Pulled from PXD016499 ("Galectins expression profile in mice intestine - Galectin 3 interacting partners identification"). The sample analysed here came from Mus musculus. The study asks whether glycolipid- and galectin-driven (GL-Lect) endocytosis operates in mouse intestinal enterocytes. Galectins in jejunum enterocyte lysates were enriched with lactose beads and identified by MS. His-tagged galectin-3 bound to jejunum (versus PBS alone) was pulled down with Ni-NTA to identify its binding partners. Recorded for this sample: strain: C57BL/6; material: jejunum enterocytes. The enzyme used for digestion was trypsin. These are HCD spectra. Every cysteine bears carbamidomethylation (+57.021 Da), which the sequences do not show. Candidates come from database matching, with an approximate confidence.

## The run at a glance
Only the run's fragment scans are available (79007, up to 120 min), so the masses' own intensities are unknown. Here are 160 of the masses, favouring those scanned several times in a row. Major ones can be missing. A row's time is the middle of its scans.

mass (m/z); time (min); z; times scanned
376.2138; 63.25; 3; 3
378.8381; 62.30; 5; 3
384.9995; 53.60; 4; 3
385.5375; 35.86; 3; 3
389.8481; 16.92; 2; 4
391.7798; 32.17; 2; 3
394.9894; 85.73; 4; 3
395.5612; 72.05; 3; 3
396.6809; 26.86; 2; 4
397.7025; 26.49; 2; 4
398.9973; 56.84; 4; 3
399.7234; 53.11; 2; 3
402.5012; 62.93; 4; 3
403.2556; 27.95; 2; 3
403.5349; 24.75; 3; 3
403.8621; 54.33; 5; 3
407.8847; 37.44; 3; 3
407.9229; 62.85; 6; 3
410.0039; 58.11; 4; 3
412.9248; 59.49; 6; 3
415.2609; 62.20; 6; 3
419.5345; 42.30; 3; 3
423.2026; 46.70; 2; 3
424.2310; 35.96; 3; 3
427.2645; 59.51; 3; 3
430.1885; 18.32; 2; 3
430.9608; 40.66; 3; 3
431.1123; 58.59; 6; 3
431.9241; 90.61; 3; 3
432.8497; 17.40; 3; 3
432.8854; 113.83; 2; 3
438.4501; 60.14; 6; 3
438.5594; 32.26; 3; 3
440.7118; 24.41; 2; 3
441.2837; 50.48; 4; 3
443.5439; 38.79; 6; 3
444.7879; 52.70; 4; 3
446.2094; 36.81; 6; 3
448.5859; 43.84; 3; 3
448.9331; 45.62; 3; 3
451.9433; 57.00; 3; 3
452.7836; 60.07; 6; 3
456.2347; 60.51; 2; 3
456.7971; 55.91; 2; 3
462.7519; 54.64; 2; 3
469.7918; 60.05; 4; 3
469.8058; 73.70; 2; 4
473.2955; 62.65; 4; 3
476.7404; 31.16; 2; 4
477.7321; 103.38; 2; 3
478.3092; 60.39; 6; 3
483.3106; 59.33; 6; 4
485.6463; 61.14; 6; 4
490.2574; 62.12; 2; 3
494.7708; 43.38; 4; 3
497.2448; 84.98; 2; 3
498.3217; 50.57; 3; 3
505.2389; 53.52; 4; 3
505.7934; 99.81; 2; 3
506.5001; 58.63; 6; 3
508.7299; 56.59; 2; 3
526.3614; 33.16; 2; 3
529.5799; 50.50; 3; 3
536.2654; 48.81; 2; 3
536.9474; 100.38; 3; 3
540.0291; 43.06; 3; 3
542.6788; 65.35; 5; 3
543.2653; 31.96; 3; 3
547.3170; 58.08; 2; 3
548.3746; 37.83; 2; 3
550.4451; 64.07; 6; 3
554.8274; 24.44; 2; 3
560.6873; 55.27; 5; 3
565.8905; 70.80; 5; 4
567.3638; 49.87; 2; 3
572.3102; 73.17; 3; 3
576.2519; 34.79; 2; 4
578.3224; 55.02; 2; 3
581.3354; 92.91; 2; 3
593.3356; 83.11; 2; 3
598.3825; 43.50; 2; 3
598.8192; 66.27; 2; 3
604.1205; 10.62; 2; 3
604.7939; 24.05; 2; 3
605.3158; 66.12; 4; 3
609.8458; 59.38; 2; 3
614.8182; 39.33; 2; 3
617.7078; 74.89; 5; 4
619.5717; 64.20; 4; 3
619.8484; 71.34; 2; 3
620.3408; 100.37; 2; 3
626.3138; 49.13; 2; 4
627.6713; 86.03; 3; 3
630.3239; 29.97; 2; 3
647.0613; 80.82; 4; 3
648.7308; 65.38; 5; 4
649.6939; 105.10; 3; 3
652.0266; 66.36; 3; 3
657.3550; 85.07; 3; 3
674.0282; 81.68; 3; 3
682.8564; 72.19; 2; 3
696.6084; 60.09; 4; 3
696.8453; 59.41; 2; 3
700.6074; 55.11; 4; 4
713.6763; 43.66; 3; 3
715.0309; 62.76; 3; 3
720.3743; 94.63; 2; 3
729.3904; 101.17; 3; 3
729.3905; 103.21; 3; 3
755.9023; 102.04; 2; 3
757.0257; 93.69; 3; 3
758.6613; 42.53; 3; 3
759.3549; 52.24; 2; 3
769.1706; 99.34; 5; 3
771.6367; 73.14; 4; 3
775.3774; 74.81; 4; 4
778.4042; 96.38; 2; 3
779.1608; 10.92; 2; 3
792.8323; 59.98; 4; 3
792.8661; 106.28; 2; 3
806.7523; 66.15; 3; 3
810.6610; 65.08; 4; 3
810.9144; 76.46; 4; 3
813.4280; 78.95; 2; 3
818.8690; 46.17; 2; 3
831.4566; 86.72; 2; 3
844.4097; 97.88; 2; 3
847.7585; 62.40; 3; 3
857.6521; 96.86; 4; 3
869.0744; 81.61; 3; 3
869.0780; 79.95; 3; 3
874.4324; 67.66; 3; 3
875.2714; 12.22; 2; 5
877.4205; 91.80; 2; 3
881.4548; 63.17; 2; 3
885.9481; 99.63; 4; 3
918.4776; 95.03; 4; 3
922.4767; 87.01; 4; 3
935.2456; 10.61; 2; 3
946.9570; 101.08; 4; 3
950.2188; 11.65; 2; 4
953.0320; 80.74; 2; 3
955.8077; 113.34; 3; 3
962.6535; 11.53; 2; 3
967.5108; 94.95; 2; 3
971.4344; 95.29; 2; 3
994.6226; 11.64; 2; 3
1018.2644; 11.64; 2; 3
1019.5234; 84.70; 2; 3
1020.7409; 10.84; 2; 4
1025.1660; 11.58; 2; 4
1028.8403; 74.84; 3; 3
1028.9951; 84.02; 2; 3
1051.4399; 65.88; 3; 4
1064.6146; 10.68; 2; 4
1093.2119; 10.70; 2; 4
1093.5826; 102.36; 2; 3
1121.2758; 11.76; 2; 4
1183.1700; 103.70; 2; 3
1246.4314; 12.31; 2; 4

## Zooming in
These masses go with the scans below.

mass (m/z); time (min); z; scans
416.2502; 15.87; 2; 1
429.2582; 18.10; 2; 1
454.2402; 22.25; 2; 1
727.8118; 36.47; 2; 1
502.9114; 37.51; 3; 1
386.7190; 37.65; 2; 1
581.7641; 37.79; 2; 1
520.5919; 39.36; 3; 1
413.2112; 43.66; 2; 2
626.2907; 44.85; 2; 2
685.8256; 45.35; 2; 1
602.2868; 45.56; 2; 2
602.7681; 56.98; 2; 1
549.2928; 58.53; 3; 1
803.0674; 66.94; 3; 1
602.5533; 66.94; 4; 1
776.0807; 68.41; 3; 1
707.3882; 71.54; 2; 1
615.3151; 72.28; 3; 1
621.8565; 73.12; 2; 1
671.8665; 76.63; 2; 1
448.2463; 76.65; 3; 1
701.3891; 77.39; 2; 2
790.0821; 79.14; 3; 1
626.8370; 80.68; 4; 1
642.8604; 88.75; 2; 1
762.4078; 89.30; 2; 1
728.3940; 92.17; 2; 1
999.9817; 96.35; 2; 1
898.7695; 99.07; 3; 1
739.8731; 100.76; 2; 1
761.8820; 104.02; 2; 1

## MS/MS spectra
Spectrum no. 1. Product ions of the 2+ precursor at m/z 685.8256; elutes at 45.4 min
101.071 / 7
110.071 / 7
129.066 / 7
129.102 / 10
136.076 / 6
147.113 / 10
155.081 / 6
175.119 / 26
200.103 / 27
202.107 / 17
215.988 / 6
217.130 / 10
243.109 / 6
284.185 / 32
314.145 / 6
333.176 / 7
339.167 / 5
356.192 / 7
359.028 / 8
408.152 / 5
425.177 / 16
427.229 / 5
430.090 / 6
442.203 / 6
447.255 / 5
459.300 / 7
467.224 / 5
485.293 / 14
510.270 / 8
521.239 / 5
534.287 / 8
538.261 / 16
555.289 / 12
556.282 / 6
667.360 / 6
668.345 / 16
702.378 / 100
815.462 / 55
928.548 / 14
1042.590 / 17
Ranking:
#1 VGM(ox)QQM(ox)FALGEK [60%]
#2 something else [40%]
Annotation: 129.10 a2, 147.11 y1, 101.07 imm Q, 333.18 y3
Likely interfering peptide: GAAQNIIPASTGAAK, 2+, precursor 685.37. Ions: 129.07 b2, 200.10 b3, 442.20 b5, 447.26 y5, 534.29 y6, 555.29 b6, 702.38 y8, 815.46 y9, 928.55 y10, 1042.59 y11

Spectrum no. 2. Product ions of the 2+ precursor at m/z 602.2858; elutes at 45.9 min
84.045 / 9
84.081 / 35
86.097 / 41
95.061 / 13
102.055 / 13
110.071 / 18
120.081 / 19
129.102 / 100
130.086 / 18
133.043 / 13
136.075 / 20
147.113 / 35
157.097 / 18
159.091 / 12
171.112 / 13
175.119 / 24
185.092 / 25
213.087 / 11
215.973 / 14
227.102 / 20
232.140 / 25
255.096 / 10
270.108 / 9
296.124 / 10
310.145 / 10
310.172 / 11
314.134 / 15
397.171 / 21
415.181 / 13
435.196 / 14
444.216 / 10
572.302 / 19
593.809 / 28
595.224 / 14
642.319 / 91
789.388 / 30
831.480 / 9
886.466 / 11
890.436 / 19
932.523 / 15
Ranking:
#1 SPETFPTPDGR [99%]
Annotation: 642.32 y6, 789.39 y7, 185.09 b2, 232.14 y2, 175.12 y1, 397.17 b4-H2O, 120.08 imm F, 890.44 y8, 157.10 a2, 314.13 b3, 102.06 imm E, 415.18 b4, 444.22 y4, 296.12 b3-H2O, 84.05 imm E-H2O, 270.11 int PDG

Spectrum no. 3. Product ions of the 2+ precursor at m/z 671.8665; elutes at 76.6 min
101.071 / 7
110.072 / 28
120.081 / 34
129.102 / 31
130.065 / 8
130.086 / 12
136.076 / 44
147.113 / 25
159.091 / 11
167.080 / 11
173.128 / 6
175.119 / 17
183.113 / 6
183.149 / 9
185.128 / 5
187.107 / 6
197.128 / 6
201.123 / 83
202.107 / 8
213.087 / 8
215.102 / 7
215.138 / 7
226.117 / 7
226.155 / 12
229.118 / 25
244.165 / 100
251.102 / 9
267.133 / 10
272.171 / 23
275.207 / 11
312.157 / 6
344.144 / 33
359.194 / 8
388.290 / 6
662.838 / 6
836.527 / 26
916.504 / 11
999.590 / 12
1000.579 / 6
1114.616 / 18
Ranking:
#1 DLDYYATLLKK [99%]
Annotation: 201.12 a2, 136.08 imm Y, 344.14 b3, 129.10 y1-H2O, 836.53 y7, 229.12 b2, 147.11 y1, 1114.62 y9, 999.59 y8, 130.09 y1-NH3, 275.21 y2, 215.14 int TL, 197.13 int TL-H2O, 388.29 y3

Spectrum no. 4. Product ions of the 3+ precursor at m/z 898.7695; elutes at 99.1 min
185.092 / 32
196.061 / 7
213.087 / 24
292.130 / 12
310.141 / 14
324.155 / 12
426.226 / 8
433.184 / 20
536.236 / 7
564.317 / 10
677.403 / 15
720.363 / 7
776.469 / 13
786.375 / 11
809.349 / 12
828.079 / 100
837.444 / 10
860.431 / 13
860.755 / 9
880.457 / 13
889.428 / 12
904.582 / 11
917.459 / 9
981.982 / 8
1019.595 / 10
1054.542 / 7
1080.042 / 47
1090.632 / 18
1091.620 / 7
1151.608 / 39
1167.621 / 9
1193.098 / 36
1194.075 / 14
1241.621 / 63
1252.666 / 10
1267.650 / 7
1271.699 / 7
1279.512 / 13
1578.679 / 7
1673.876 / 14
Ranking:
#1 DPPPEPVECPEEDIADKVIFLER [99%]
Annotation: 828.08 y21^3, 1241.62 y21^2, 1080.04 y18^2, 1193.10 y20^2, 185.09 a2, 213.09 b2, 1090.63 y9, 677.40 y5, 1673.88 y14, 310.14 b3, 776.47 y6, 860.43 y22^3, 324.16 int PPE, 292.13 b3-H2O, 1019.60 y8, 837.44 y14^2, 564.32 y4, 917.46 y15^2, 981.98 y16^2, 536.24 b5

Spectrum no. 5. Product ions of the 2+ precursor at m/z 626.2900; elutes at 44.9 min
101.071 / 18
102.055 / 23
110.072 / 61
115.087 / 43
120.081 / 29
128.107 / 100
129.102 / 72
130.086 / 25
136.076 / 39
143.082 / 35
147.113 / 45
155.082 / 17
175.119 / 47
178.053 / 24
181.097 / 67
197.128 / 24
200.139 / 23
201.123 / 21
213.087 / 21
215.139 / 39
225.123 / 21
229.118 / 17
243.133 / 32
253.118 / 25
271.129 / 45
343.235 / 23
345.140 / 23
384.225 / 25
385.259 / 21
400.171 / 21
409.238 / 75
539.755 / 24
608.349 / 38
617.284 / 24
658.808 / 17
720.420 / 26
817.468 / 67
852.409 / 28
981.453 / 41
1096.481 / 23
Ranking:
#1 (ac)-LDEAEDDFKK [35%]
#2 something else [65%]
Annotation: 128.11 a1, 129.10 y1-H2O, 147.11 y1, 271.13 b2, 981.45 y8, 243.13 a2, 120.08 imm F, 852.41 y7, 130.09 y1-NH3, 253.12 b2-H2O, 617.28 p-H2O^2, 102.06 imm E, 1096.48 y9, 400.17 b3

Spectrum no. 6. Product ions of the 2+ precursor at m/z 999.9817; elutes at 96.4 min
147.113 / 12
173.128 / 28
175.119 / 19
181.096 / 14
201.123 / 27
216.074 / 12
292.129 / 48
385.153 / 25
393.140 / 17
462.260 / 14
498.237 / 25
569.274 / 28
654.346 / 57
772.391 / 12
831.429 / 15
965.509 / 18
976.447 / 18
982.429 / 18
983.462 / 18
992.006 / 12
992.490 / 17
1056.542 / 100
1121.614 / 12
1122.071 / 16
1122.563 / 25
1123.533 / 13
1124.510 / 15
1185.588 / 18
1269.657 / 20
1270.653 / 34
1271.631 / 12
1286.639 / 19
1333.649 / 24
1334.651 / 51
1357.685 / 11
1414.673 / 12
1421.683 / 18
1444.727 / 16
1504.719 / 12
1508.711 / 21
Ranking:
#1 SIYQSSPLFGM(ox)YFSVEK [90%]
Annotation: 173.13 a2, 201.12 b2, 1333.65 y11, 1269.66 y11-CH4SO, 976.45 y8, 462.26 y4, 1123.53 y9, 147.11 y1, 772.39 y6

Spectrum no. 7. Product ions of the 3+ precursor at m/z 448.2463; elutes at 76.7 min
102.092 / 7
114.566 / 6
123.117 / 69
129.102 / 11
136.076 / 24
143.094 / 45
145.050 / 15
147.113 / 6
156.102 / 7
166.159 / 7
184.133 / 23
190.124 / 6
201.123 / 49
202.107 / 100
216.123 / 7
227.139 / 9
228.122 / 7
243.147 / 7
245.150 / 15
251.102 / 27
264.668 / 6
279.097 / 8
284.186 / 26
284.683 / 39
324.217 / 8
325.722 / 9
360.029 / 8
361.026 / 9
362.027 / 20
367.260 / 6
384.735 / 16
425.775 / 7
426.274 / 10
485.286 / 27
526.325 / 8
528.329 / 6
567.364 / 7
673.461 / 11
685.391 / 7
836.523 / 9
Ranking:
#1 DLDYYATLLKK [90%]
Annotation: 201.12 a2, 136.08 imm Y, 673.46 y6, 129.10 y1-H2O, 836.52 y7, 147.11 y1

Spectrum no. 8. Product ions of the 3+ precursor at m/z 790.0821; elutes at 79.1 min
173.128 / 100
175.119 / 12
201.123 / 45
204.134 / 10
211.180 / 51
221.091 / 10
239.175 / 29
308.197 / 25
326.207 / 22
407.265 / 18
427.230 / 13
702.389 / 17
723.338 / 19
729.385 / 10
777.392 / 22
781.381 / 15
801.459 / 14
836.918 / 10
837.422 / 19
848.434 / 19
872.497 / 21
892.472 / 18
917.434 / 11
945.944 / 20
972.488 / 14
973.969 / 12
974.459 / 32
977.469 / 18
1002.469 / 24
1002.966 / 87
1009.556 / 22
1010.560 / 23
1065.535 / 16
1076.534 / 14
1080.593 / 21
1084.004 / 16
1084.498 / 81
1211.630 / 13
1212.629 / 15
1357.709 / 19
Ranking:
#1 (+26)-VLSVCPSNKPAIVEAGGM(ox)QALGK [40%]
#2 something else [60%]
Annotation: 211.18 a2, 239.18 b2, 308.20 b3-H2O, 326.21 b3, 777.39 y8, 1357.71 y14, 848.43 y9, 977.47 y10, 892.47 y18^2, 407.27 b4-H2O, 1065.54 y21^2, 972.49 y19^2, 1076.53 y11, 427.23 int PSNK, 204.13 y2

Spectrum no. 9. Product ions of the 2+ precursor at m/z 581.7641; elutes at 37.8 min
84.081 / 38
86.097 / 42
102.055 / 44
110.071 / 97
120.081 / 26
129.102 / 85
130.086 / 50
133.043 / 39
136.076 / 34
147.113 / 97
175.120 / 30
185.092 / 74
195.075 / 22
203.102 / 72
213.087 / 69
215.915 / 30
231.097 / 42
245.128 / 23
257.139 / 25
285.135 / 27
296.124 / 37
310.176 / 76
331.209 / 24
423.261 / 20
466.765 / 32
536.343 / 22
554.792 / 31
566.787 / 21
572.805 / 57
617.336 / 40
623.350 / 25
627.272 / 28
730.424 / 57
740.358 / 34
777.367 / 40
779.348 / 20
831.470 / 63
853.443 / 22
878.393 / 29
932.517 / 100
Ranking:
#1 HFVLDECDK [90%]
Annotation: 110.07 imm H, 147.11 y1, 129.10 y1-H2O, 130.09 y1-NH3, 102.06 imm E, 86.10 imm L/I, 133.04 imm C(cam), 84.08 imm K-NH3, 878.39 y7, 285.14 b2, 120.08 imm F, 257.14 a2

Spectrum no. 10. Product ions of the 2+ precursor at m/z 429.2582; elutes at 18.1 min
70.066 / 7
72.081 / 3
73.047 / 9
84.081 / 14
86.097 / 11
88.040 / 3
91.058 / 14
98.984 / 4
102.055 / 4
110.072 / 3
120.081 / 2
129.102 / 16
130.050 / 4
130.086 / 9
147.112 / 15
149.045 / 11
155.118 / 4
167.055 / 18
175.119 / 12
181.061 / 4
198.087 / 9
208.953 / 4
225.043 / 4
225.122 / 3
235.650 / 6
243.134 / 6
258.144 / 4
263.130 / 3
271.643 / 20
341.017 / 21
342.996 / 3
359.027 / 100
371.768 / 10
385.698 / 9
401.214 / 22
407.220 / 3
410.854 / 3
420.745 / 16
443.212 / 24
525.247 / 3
Ranking: no peptide assigned

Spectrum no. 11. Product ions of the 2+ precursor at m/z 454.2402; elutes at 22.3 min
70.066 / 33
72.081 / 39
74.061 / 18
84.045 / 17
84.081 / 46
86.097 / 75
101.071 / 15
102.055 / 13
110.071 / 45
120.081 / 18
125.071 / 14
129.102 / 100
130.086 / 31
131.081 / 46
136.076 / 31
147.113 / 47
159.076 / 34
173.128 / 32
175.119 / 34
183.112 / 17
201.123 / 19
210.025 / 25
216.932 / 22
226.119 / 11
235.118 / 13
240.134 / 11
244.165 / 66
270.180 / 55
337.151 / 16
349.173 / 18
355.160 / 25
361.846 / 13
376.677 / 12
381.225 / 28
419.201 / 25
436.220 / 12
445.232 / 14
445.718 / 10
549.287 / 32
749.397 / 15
Ranking:
#1 SATVTVSDK [99%]
Annotation: 129.10 y1-H2O, 147.11 y1, 131.08 a2, 84.08 imm K-NH3, 72.08 imm V, 159.08 b2, 549.29 y5, 130.09 y1-NH3, 74.06 imm T, 349.17 y3, 749.40 y7, 445.23 p-H2O^2

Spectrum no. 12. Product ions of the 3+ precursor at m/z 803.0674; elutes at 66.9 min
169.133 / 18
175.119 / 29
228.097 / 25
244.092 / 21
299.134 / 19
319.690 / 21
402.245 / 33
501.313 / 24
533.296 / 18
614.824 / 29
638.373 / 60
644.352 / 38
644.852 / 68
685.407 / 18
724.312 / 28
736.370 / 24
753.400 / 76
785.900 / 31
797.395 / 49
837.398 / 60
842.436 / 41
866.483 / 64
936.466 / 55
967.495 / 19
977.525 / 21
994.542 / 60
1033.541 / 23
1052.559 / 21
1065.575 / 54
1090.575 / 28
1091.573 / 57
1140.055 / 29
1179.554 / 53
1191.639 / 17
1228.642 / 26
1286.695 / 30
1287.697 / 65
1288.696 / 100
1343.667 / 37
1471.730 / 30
Ranking:
#1 KSEESYLVQDYAQLDHVQVR [99%]
Annotation: 753.40 y6, 866.48 y7, 638.37 y5, 837.40 b7, 994.54 y8, 936.47 b8, 1065.58 y9, 1179.55 b10, 797.40 p-NH3^3, 842.44 y14^2, 1343.67 y11, 402.25 y3, 785.90 y13^2, 1471.73 y12, 175.12 y1, 1140.06 y19^2, 614.82 y10^2, 724.31 b6, 1228.64 y10, 736.37 y12^2, 501.31 y4, 319.69 y5^2, 244.09 int QD, 967.50 y16^2, 533.30 y9^2

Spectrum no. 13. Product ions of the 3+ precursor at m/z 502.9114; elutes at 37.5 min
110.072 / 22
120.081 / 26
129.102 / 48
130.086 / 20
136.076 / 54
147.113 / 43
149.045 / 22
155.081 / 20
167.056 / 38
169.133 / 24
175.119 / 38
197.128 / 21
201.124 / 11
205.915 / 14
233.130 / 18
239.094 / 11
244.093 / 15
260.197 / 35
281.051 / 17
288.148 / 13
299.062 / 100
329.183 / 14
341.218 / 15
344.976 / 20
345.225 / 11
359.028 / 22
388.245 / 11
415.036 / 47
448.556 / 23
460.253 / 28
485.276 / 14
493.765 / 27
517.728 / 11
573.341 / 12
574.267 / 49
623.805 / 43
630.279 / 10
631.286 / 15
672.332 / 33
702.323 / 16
Ranking:
#1 YPVIQTDDDRER [99%]
Annotation: 136.08 imm Y, 574.27 y9^2, 623.81 y10^2, 175.12 y1, 672.33 y11^2, 448.56 y11^3, 233.13 a2, 341.22 int VIQ, 288.15 y4^2, 517.73 y8^2

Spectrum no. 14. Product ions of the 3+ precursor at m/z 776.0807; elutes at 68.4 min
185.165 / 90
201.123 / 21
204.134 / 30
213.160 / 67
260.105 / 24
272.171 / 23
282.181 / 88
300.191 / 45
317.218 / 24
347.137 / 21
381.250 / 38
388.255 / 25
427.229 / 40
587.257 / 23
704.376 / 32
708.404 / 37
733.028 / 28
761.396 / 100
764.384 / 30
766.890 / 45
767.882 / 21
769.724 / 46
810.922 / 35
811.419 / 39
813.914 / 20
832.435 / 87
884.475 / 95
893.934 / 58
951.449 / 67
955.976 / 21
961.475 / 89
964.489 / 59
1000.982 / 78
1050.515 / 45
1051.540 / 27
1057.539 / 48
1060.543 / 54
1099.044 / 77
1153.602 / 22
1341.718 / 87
Ranking:
#1 VLSVCPSNKPAIVEAGGMQALGK [99%]
Annotation: 761.40 y8, 884.48 y18^2, 185.17 a2, 961.48 y10, 282.18 b3-H2O, 1341.72 y14, 832.44 y9, 213.16 b2, 964.49 y19^2, 1060.54 y11, 1057.54 y21^2, 300.19 b3, 427.23 int PSNK, 381.25 b4-H2O, 704.38 y7, 204.13 y2, 388.26 y4, 317.22 y3, 260.11 int VC, 1153.60 b11, 347.14 int SVC, 955.98 y19-NH3^2, 201.12 int LS

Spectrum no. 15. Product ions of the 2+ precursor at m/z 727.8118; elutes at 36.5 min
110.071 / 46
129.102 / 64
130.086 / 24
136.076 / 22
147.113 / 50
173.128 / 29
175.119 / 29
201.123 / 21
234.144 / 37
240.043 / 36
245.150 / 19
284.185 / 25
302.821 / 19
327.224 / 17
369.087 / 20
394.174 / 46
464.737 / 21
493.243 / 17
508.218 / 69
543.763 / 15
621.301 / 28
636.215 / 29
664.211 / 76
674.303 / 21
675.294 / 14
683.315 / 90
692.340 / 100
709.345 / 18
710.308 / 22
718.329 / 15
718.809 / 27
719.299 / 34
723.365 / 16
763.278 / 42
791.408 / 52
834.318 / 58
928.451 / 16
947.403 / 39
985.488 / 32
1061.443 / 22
Ranking:
#1 CGETGHVAINCSK + a sodium ion in place of a proton (+21.982 Da) (site open) [90%]
Annotation: 692.34 y6, 664.21 b6, 508.22 y4, 129.10 y1-H2O, 834.32 b8, 791.41 y7, 147.11 y1, 394.17 y3, 110.07 imm H, 763.28 b7, 947.40 b9, 234.14 y2, 719.30 p-NH3^2, 985.49 y9, 636.22 a6, 621.30 y5, 718.81 p-H2O^2, 130.09 y1-NH3, 1061.44 b10, 464.74 y8^2, 369.09 b3, 493.24 y9^2

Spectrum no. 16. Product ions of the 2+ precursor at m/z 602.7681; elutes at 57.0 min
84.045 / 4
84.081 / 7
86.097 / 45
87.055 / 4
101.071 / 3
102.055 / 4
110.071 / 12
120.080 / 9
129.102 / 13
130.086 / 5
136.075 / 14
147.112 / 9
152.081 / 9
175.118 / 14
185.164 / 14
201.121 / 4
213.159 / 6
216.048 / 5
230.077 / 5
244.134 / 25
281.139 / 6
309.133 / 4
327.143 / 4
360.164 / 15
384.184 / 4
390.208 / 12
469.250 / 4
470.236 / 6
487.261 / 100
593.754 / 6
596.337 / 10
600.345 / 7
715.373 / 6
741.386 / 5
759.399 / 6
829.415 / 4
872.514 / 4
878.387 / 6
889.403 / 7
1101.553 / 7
Ranking: none found

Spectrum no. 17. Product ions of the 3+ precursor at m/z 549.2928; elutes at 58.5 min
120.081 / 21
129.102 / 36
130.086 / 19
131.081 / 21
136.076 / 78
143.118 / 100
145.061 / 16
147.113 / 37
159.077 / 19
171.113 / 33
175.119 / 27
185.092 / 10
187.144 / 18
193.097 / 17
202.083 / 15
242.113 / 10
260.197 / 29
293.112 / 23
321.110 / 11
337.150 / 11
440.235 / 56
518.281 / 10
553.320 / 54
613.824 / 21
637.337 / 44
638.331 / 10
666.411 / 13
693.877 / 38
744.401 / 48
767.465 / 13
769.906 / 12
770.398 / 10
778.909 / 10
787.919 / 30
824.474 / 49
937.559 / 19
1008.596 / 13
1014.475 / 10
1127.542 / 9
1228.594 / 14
Ranking:
#1 ASTLLRDEELEEIK [99%]
Annotation: 744.40 y12^2, 637.34 y10^2, 693.88 y11^2, 147.11 y1, 129.10 y1-H2O, 787.92 y13^2, 260.20 y2, 131.08 a2, 130.09 y1-NH3, 159.08 b2, 242.11 b3-H2O, 778.91 y13-H2O^2, 518.28 y4

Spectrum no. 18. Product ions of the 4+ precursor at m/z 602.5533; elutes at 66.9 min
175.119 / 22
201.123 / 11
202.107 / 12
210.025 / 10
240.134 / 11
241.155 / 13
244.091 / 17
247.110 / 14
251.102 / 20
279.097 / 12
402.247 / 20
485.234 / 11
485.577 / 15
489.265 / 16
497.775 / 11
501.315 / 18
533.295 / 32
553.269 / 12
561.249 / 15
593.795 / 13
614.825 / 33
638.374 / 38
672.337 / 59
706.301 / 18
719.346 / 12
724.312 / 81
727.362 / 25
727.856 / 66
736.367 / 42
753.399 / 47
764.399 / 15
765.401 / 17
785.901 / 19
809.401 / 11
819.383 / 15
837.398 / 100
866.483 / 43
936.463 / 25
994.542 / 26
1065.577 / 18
The same neutral mass as scan 12, in a different charge state and at about the same time. Recurring here: that scan's y6, y7, y8, y9, y9^2, y10^2, y12^2 and y13^2.
Ranking:
#1 KSEESYLVQDYAQLDHVQVR [99%]
Annotation: 837.40 b7, 724.31 b6, 727.86 y12-NH3^2, 672.34 y11^2, 753.40 y6, 866.48 y7, 736.37 y12^2, 638.37 y5, 614.83 y10^2, 533.30 y9^2, 994.54 y8, 936.46 b8, 727.36 y12-H2O^2, 175.12 y1, 251.10 int SY, 402.25 y3, 785.90 y13^2, 1065.58 y9, 501.32 y4, 706.30 b6-H2O, 244.09 int QD, 489.27 y8-NH3^2, 819.38 b7-H2O, 561.25 b5, 279.10 int DY, 809.40 a7, 497.78 y8^2

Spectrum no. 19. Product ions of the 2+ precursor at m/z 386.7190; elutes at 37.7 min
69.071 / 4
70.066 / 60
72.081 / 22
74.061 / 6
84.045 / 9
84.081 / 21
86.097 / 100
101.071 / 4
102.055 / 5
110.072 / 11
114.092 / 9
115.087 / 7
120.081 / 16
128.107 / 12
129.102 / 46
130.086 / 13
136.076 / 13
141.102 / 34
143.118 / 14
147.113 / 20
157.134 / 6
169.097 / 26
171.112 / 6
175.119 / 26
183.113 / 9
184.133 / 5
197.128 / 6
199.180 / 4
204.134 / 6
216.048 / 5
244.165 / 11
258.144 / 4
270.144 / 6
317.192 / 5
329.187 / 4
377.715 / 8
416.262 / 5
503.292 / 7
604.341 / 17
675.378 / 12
Ranking:
#1 PATSVAAR [99%]
Annotation: 70.07 imm P, 141.10 a2, 169.10 b2, 175.12 y1, 72.08 imm V, 604.34 y6, 675.38 y7, 377.72 p-H2O^2, 503.29 y5, 74.06 imm T, 270.14 b3, 317.19 y3, 416.26 y4, 258.14 int SVA, 329.19 y7-H2O^2

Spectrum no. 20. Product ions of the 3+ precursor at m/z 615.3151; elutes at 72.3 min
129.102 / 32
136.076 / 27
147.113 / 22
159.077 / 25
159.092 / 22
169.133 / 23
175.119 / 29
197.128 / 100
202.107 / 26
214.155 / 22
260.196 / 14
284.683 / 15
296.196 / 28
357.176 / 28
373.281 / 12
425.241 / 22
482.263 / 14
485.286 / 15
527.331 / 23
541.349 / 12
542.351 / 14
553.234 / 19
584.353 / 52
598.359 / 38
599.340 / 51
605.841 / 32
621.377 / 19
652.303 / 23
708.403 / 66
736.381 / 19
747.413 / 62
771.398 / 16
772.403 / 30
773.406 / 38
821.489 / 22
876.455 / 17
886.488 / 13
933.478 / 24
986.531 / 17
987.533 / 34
Ranking:
#1 ADHSAAVENQLSGYLLR [90%]
Annotation: 708.40 y6, 175.12 y1, 136.08 imm Y, 159.08 a2, 652.30 b7, 821.49 y7, 621.38 y5, 553.23 b6

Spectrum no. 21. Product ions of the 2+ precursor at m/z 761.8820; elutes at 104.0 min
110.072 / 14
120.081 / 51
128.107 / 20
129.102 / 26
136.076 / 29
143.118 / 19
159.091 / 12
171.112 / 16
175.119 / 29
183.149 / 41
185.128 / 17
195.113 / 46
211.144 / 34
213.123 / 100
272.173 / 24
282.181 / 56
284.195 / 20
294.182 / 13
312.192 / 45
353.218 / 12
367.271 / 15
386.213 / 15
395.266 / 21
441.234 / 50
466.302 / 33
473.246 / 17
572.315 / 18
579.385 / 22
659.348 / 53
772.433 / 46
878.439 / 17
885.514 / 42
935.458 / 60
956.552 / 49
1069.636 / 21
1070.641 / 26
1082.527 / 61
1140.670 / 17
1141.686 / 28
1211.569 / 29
Ranking:
#1 (ac)-LGVEFGDPASSVFR [35%]
#2 something else [65%]
Annotation: 213.12 b2, 1082.53 y10, 935.46 y9, 120.08 imm F, 441.23 b4, 195.11 b2-H2O, 312.19 b3, 175.12 y1, 1211.57 y11, 128.11 a1, 284.20 a3, 185.13 a2, 878.44 y8, 294.18 b3-H2O

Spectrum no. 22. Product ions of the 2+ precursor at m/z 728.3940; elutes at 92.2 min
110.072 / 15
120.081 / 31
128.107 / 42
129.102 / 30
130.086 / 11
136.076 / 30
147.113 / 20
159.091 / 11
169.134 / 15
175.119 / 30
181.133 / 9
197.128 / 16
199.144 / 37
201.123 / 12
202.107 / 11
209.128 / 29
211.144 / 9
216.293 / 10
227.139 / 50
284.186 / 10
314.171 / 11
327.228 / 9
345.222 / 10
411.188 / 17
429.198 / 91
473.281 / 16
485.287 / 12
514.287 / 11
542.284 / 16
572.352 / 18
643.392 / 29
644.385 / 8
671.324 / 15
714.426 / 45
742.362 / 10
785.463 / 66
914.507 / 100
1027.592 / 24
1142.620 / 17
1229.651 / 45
Ranking:
#1 (ac)-LASDIEAAAVQAVR [85%]
#2 something else [15%]
Annotation: 914.51 y9, 429.20 b4, 785.46 y8, 227.14 b2, 714.43 y7, 1229.65 y12, 128.11 a1, 199.14 a2, 175.12 y1, 209.13 b2-H2O, 643.39 y6, 1027.59 y10, 572.35 y5, 411.19 b4-H2O, 1142.62 y11, 542.28 b5, 473.28 y4, 671.32 b6, 314.17 b3, 514.29 a5, 345.22 y3, 742.36 b7

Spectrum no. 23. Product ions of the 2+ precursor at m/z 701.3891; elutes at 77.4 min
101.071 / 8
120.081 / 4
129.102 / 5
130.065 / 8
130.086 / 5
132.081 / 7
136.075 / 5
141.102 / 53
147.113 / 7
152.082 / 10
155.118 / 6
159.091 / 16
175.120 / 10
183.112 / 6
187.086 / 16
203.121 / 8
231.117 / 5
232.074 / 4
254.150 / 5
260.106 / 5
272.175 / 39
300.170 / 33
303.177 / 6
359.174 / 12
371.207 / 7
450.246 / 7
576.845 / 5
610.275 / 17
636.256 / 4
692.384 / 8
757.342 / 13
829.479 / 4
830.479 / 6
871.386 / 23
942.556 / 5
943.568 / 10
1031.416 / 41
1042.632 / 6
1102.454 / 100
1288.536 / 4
Ranking: not identified

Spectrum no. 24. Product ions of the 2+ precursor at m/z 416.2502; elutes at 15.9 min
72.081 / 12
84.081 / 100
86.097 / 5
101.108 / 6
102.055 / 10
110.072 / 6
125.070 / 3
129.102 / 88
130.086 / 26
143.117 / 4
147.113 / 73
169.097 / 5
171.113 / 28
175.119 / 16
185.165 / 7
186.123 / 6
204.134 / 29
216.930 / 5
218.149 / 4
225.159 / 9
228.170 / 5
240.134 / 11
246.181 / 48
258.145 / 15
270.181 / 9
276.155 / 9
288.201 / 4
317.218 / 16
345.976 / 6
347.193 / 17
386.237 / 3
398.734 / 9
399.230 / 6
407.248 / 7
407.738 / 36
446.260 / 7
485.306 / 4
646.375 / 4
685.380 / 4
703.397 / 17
Ranking:
#1 KGTVVAEK [99%]
Annotation: 84.08 imm K-NH3, 129.10 y1-H2O, 147.11 y1, 407.74 p-NH3^2, 130.09 y1-NH3, 347.19 y3, 703.40 y7, 258.15 y2-H2O, 72.08 imm V, 102.06 imm E, 276.16 y2, 270.18 int VVA, 446.26 y4, 407.25 p-H2O^2, 186.12 b2, 101.11 a1, 169.10 b2-NH3, 646.38 y6, 485.31 b5, 685.38 b7, 386.24 b4

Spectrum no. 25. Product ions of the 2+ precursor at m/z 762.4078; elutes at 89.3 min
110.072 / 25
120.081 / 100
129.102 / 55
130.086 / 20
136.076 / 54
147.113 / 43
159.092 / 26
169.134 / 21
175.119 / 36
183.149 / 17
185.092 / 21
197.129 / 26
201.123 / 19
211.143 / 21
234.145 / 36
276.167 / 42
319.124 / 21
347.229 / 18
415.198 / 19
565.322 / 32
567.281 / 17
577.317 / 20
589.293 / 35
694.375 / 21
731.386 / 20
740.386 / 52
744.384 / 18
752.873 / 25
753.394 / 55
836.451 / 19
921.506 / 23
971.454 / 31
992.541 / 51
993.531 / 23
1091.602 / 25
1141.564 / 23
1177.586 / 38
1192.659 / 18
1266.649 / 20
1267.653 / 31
Ranking:
#1 SPFTVGVAAPLDLSK with a sodium ion in place of a proton (+21.982 Da) (unlocalised) [90%]
Annotation: 120.08 imm F, 129.10 y1-H2O, 992.54 y10, 147.11 y1, 1177.59 b12, 234.15 y2, 589.29 b6, 1091.60 y11, 185.09 b2, 694.38 y6, 211.14 int PL, 130.09 y1-NH3, 836.45 y8, 415.20 b4-H2O, 201.12 int TV, 347.23 y3, 1192.66 y12, 183.15 int PL-CO

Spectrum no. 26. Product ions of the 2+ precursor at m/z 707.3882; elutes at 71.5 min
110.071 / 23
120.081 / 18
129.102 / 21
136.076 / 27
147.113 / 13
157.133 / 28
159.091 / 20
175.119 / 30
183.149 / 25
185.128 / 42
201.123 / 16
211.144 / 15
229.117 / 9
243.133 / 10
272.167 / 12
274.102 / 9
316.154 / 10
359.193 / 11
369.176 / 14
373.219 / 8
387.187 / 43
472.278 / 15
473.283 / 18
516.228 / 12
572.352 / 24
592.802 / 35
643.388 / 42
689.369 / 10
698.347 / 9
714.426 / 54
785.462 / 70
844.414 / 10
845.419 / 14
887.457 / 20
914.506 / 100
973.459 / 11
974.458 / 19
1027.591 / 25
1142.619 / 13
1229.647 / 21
Against scan 22, this peptide measures about 42.01 Da lighter. Shared peaks include that scan's y5, y6, y7, y8, y9, y10, y11 and y12. Moved by the same mass: scan 22's b2 to 185.13, b4 to 387.19.
Ranking:
#1 LASDIEAAAVQAVR [99%]
Annotation: 914.51 y9, 785.46 y8, 714.43 y7, 387.19 b4, 643.39 y6, 185.13 b2, 175.12 y1, 157.13 a2, 1027.59 y10, 572.35 y5, 1229.65 y12, 473.28 y4, 201.12 int DI-CO, 369.18 b4-H2O, 1142.62 y11, 359.19 a4, 243.13 int IE, 229.12 int DI, 274.10 int ASD

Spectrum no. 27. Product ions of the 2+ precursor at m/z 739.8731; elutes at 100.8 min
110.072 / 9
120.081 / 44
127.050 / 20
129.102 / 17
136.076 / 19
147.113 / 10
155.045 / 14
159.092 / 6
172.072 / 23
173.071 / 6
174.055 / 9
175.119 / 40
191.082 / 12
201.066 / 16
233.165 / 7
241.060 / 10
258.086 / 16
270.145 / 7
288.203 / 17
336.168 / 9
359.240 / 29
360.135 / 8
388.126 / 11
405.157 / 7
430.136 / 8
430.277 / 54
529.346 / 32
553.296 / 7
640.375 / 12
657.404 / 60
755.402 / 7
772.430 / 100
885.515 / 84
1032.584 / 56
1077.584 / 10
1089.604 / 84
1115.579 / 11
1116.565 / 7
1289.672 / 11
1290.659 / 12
Ranking:
#1 GNW(diox)GFLDQVAALR [90%]
Annotation: 772.43 y7, 885.52 y8, 1089.60 y10, 657.40 y6, 1032.58 y9, 430.28 y4, 120.08 imm F, 175.12 y1, 529.35 y5, 359.24 y3, 172.07 b2, 288.20 y2, 155.05 b2-NH3, 640.38 y6-NH3, 1289.67 y11-H2O, 430.14 b4-NH3, 755.40 y7-NH3, 159.09 imm W

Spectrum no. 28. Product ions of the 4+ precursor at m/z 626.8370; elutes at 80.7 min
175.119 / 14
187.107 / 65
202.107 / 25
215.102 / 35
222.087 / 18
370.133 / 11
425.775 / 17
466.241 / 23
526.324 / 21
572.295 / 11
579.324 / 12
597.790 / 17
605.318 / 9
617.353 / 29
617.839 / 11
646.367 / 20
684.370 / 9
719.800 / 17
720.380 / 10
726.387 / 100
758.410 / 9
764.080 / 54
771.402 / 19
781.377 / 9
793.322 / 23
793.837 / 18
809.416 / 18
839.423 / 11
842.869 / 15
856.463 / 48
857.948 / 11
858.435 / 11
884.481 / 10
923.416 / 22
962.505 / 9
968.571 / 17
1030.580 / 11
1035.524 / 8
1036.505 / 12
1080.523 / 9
Ranking:
#1 DVIPRPDPGTSDLREPLPVQFR [90%]
Annotation: 726.39 y19^3, 187.11 a2, 764.08 y20^3, 856.46 y15^2, 215.10 b2, 466.24 int PRPD, 646.37 y5, 175.12 y1, 720.38 y12-NH3^2, 962.51 y17^2

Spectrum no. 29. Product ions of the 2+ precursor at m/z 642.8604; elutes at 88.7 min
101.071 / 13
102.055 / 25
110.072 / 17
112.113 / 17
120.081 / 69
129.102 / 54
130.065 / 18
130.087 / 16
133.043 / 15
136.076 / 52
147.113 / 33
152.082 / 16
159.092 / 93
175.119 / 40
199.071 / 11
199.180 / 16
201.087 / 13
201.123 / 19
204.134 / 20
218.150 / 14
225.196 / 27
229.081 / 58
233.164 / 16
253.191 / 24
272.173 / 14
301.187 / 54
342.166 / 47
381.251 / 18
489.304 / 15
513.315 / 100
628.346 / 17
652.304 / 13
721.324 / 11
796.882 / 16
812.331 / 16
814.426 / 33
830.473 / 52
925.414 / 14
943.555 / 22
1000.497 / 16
Ranking:
#1 (ac)-ADLINNLGTIAK [85%]
#2 something else [15%]
Annotation: 229.08 b2, 129.10 y1-H2O, 830.47 y8, 342.17 b3, 147.11 y1, 943.56 y9, 201.12 y2-NH3, 130.09 y1-NH3, 489.30 y5, 218.15 y2, 201.09 a2

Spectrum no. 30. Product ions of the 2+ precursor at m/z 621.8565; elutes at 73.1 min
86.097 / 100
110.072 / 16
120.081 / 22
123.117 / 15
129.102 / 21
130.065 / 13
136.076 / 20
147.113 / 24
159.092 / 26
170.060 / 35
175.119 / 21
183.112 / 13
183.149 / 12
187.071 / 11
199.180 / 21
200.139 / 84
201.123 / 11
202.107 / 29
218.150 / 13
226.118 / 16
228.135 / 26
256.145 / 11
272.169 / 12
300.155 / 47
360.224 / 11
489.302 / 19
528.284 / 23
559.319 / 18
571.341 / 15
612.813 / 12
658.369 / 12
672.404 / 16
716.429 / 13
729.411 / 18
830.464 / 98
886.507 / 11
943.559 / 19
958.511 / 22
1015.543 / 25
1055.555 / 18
Against scan 29, the neutral mass is about 42.01 Da lighter. The peaks in common include scan 29's y1, y2, y5 and y9. Moved by the same mass: scan 29's b2 to 187.07, b3 to 300.16.
Ranking:
#1 ADLINNLGTIAK [99%]
Annotation: 86.10 imm L/I, 200.14 y2-H2O, 300.16 b3, 147.11 y1, 129.10 y1-H2O, 943.56 y9, 489.30 y5, 716.43 y7, 218.15 y2, 187.07 b2, 201.12 y2-NH3

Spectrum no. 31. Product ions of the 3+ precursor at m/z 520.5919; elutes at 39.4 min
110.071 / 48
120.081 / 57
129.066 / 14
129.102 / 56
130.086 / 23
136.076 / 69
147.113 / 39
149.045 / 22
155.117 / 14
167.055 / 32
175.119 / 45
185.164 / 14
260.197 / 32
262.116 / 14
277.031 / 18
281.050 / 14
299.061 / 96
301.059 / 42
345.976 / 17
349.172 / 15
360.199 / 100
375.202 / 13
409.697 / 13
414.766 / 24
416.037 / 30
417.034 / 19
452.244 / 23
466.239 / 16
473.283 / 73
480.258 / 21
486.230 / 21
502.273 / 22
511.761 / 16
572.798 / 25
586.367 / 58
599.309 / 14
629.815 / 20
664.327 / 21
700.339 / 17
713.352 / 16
Ranking:
#1 (+26)-KGPNGYGFNLHSDK [85%]
#2 something else [15%]
Annotation: 136.08 imm Y, 120.08 imm F, 129.10 y1-H2O, 110.07 imm H, 147.11 y1, 130.09 y1-NH3, 480.26 b5, 486.23 y4, 700.34 b7, 713.35 y6, 349.17 y3, 599.31 y5, 155.12 b1, 375.20 int FNL

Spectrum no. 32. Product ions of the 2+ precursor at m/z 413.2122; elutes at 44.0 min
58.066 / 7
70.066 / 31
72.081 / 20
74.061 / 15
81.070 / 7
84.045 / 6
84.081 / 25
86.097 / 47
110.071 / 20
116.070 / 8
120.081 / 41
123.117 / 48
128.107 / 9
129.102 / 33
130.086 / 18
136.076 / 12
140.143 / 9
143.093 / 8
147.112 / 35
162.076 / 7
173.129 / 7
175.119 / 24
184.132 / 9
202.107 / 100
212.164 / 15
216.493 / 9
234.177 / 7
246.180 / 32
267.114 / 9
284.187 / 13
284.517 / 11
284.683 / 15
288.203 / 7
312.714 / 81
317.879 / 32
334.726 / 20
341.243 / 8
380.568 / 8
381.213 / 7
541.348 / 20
Ranking:
#1 M(ox)FAVDVK [90%]
Annotation: 120.08 imm F, 147.11 y1, 129.10 y1-H2O, 246.18 y2, 84.08 imm K-NH3, 72.08 imm V, 130.09 y1-NH3, 267.11 a2, 381.21 p-CH4SO^2

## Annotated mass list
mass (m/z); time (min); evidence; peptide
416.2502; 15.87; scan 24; KGTVVAEK
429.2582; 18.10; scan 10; unknown
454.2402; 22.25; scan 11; SATVTVSDK
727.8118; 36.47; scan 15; CGETGHVAINCSK, carrying a sodium ion in place of a proton (+21.982 Da) at an undetermined site
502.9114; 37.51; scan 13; YPVIQTDDDRER
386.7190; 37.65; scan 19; PATSVAAR
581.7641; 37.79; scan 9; HFVLDECDK
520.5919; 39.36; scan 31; (+26)-KGPNGYGFNLHSDK
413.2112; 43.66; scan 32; M(ox)FAVDVK
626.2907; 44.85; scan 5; (ac)-LDEAEDDFKK (only a guess)
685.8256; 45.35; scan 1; VGM(ox)QQM(ox)FALGEK (uncertain)
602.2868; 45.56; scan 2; SPETFPTPDGR
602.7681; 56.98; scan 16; unknown
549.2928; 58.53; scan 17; ASTLLRDEELEEIK
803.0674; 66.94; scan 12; KSEESYLVQDYAQLDHVQVR
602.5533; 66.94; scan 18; KSEESYLVQDYAQLDHVQVR
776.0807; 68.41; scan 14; VLSVCPSNKPAIVEAGGMQALGK
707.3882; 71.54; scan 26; LASDIEAAAVQAVR
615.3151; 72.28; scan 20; ADHSAAVENQLSGYLLR
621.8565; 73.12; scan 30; ADLINNLGTIAK
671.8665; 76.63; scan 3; DLDYYATLLKK
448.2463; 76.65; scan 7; DLDYYATLLKK
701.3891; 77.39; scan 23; unknown
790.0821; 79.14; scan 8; (+26)-VLSVCPSNKPAIVEAGGM(ox)QALGK (only a guess)
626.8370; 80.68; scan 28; DVIPRPDPGTSDLREPLPVQFR
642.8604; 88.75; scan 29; (ac)-ADLINNLGTIAK
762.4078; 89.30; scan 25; SPFTVGVAAPLDLSK plus a sodium ion in place of a proton (+21.982 Da), site not determined
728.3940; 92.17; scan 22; (ac)-LASDIEAAAVQAVR
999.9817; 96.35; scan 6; SIYQSSPLFGM(ox)YFSVEK
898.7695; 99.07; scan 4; DPPPEPVECPEEDIADKVIFLER
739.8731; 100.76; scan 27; GNW(diox)GFLDQVAALR
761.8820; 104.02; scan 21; (ac)-LGVEFGDPASSVFR (only a guess)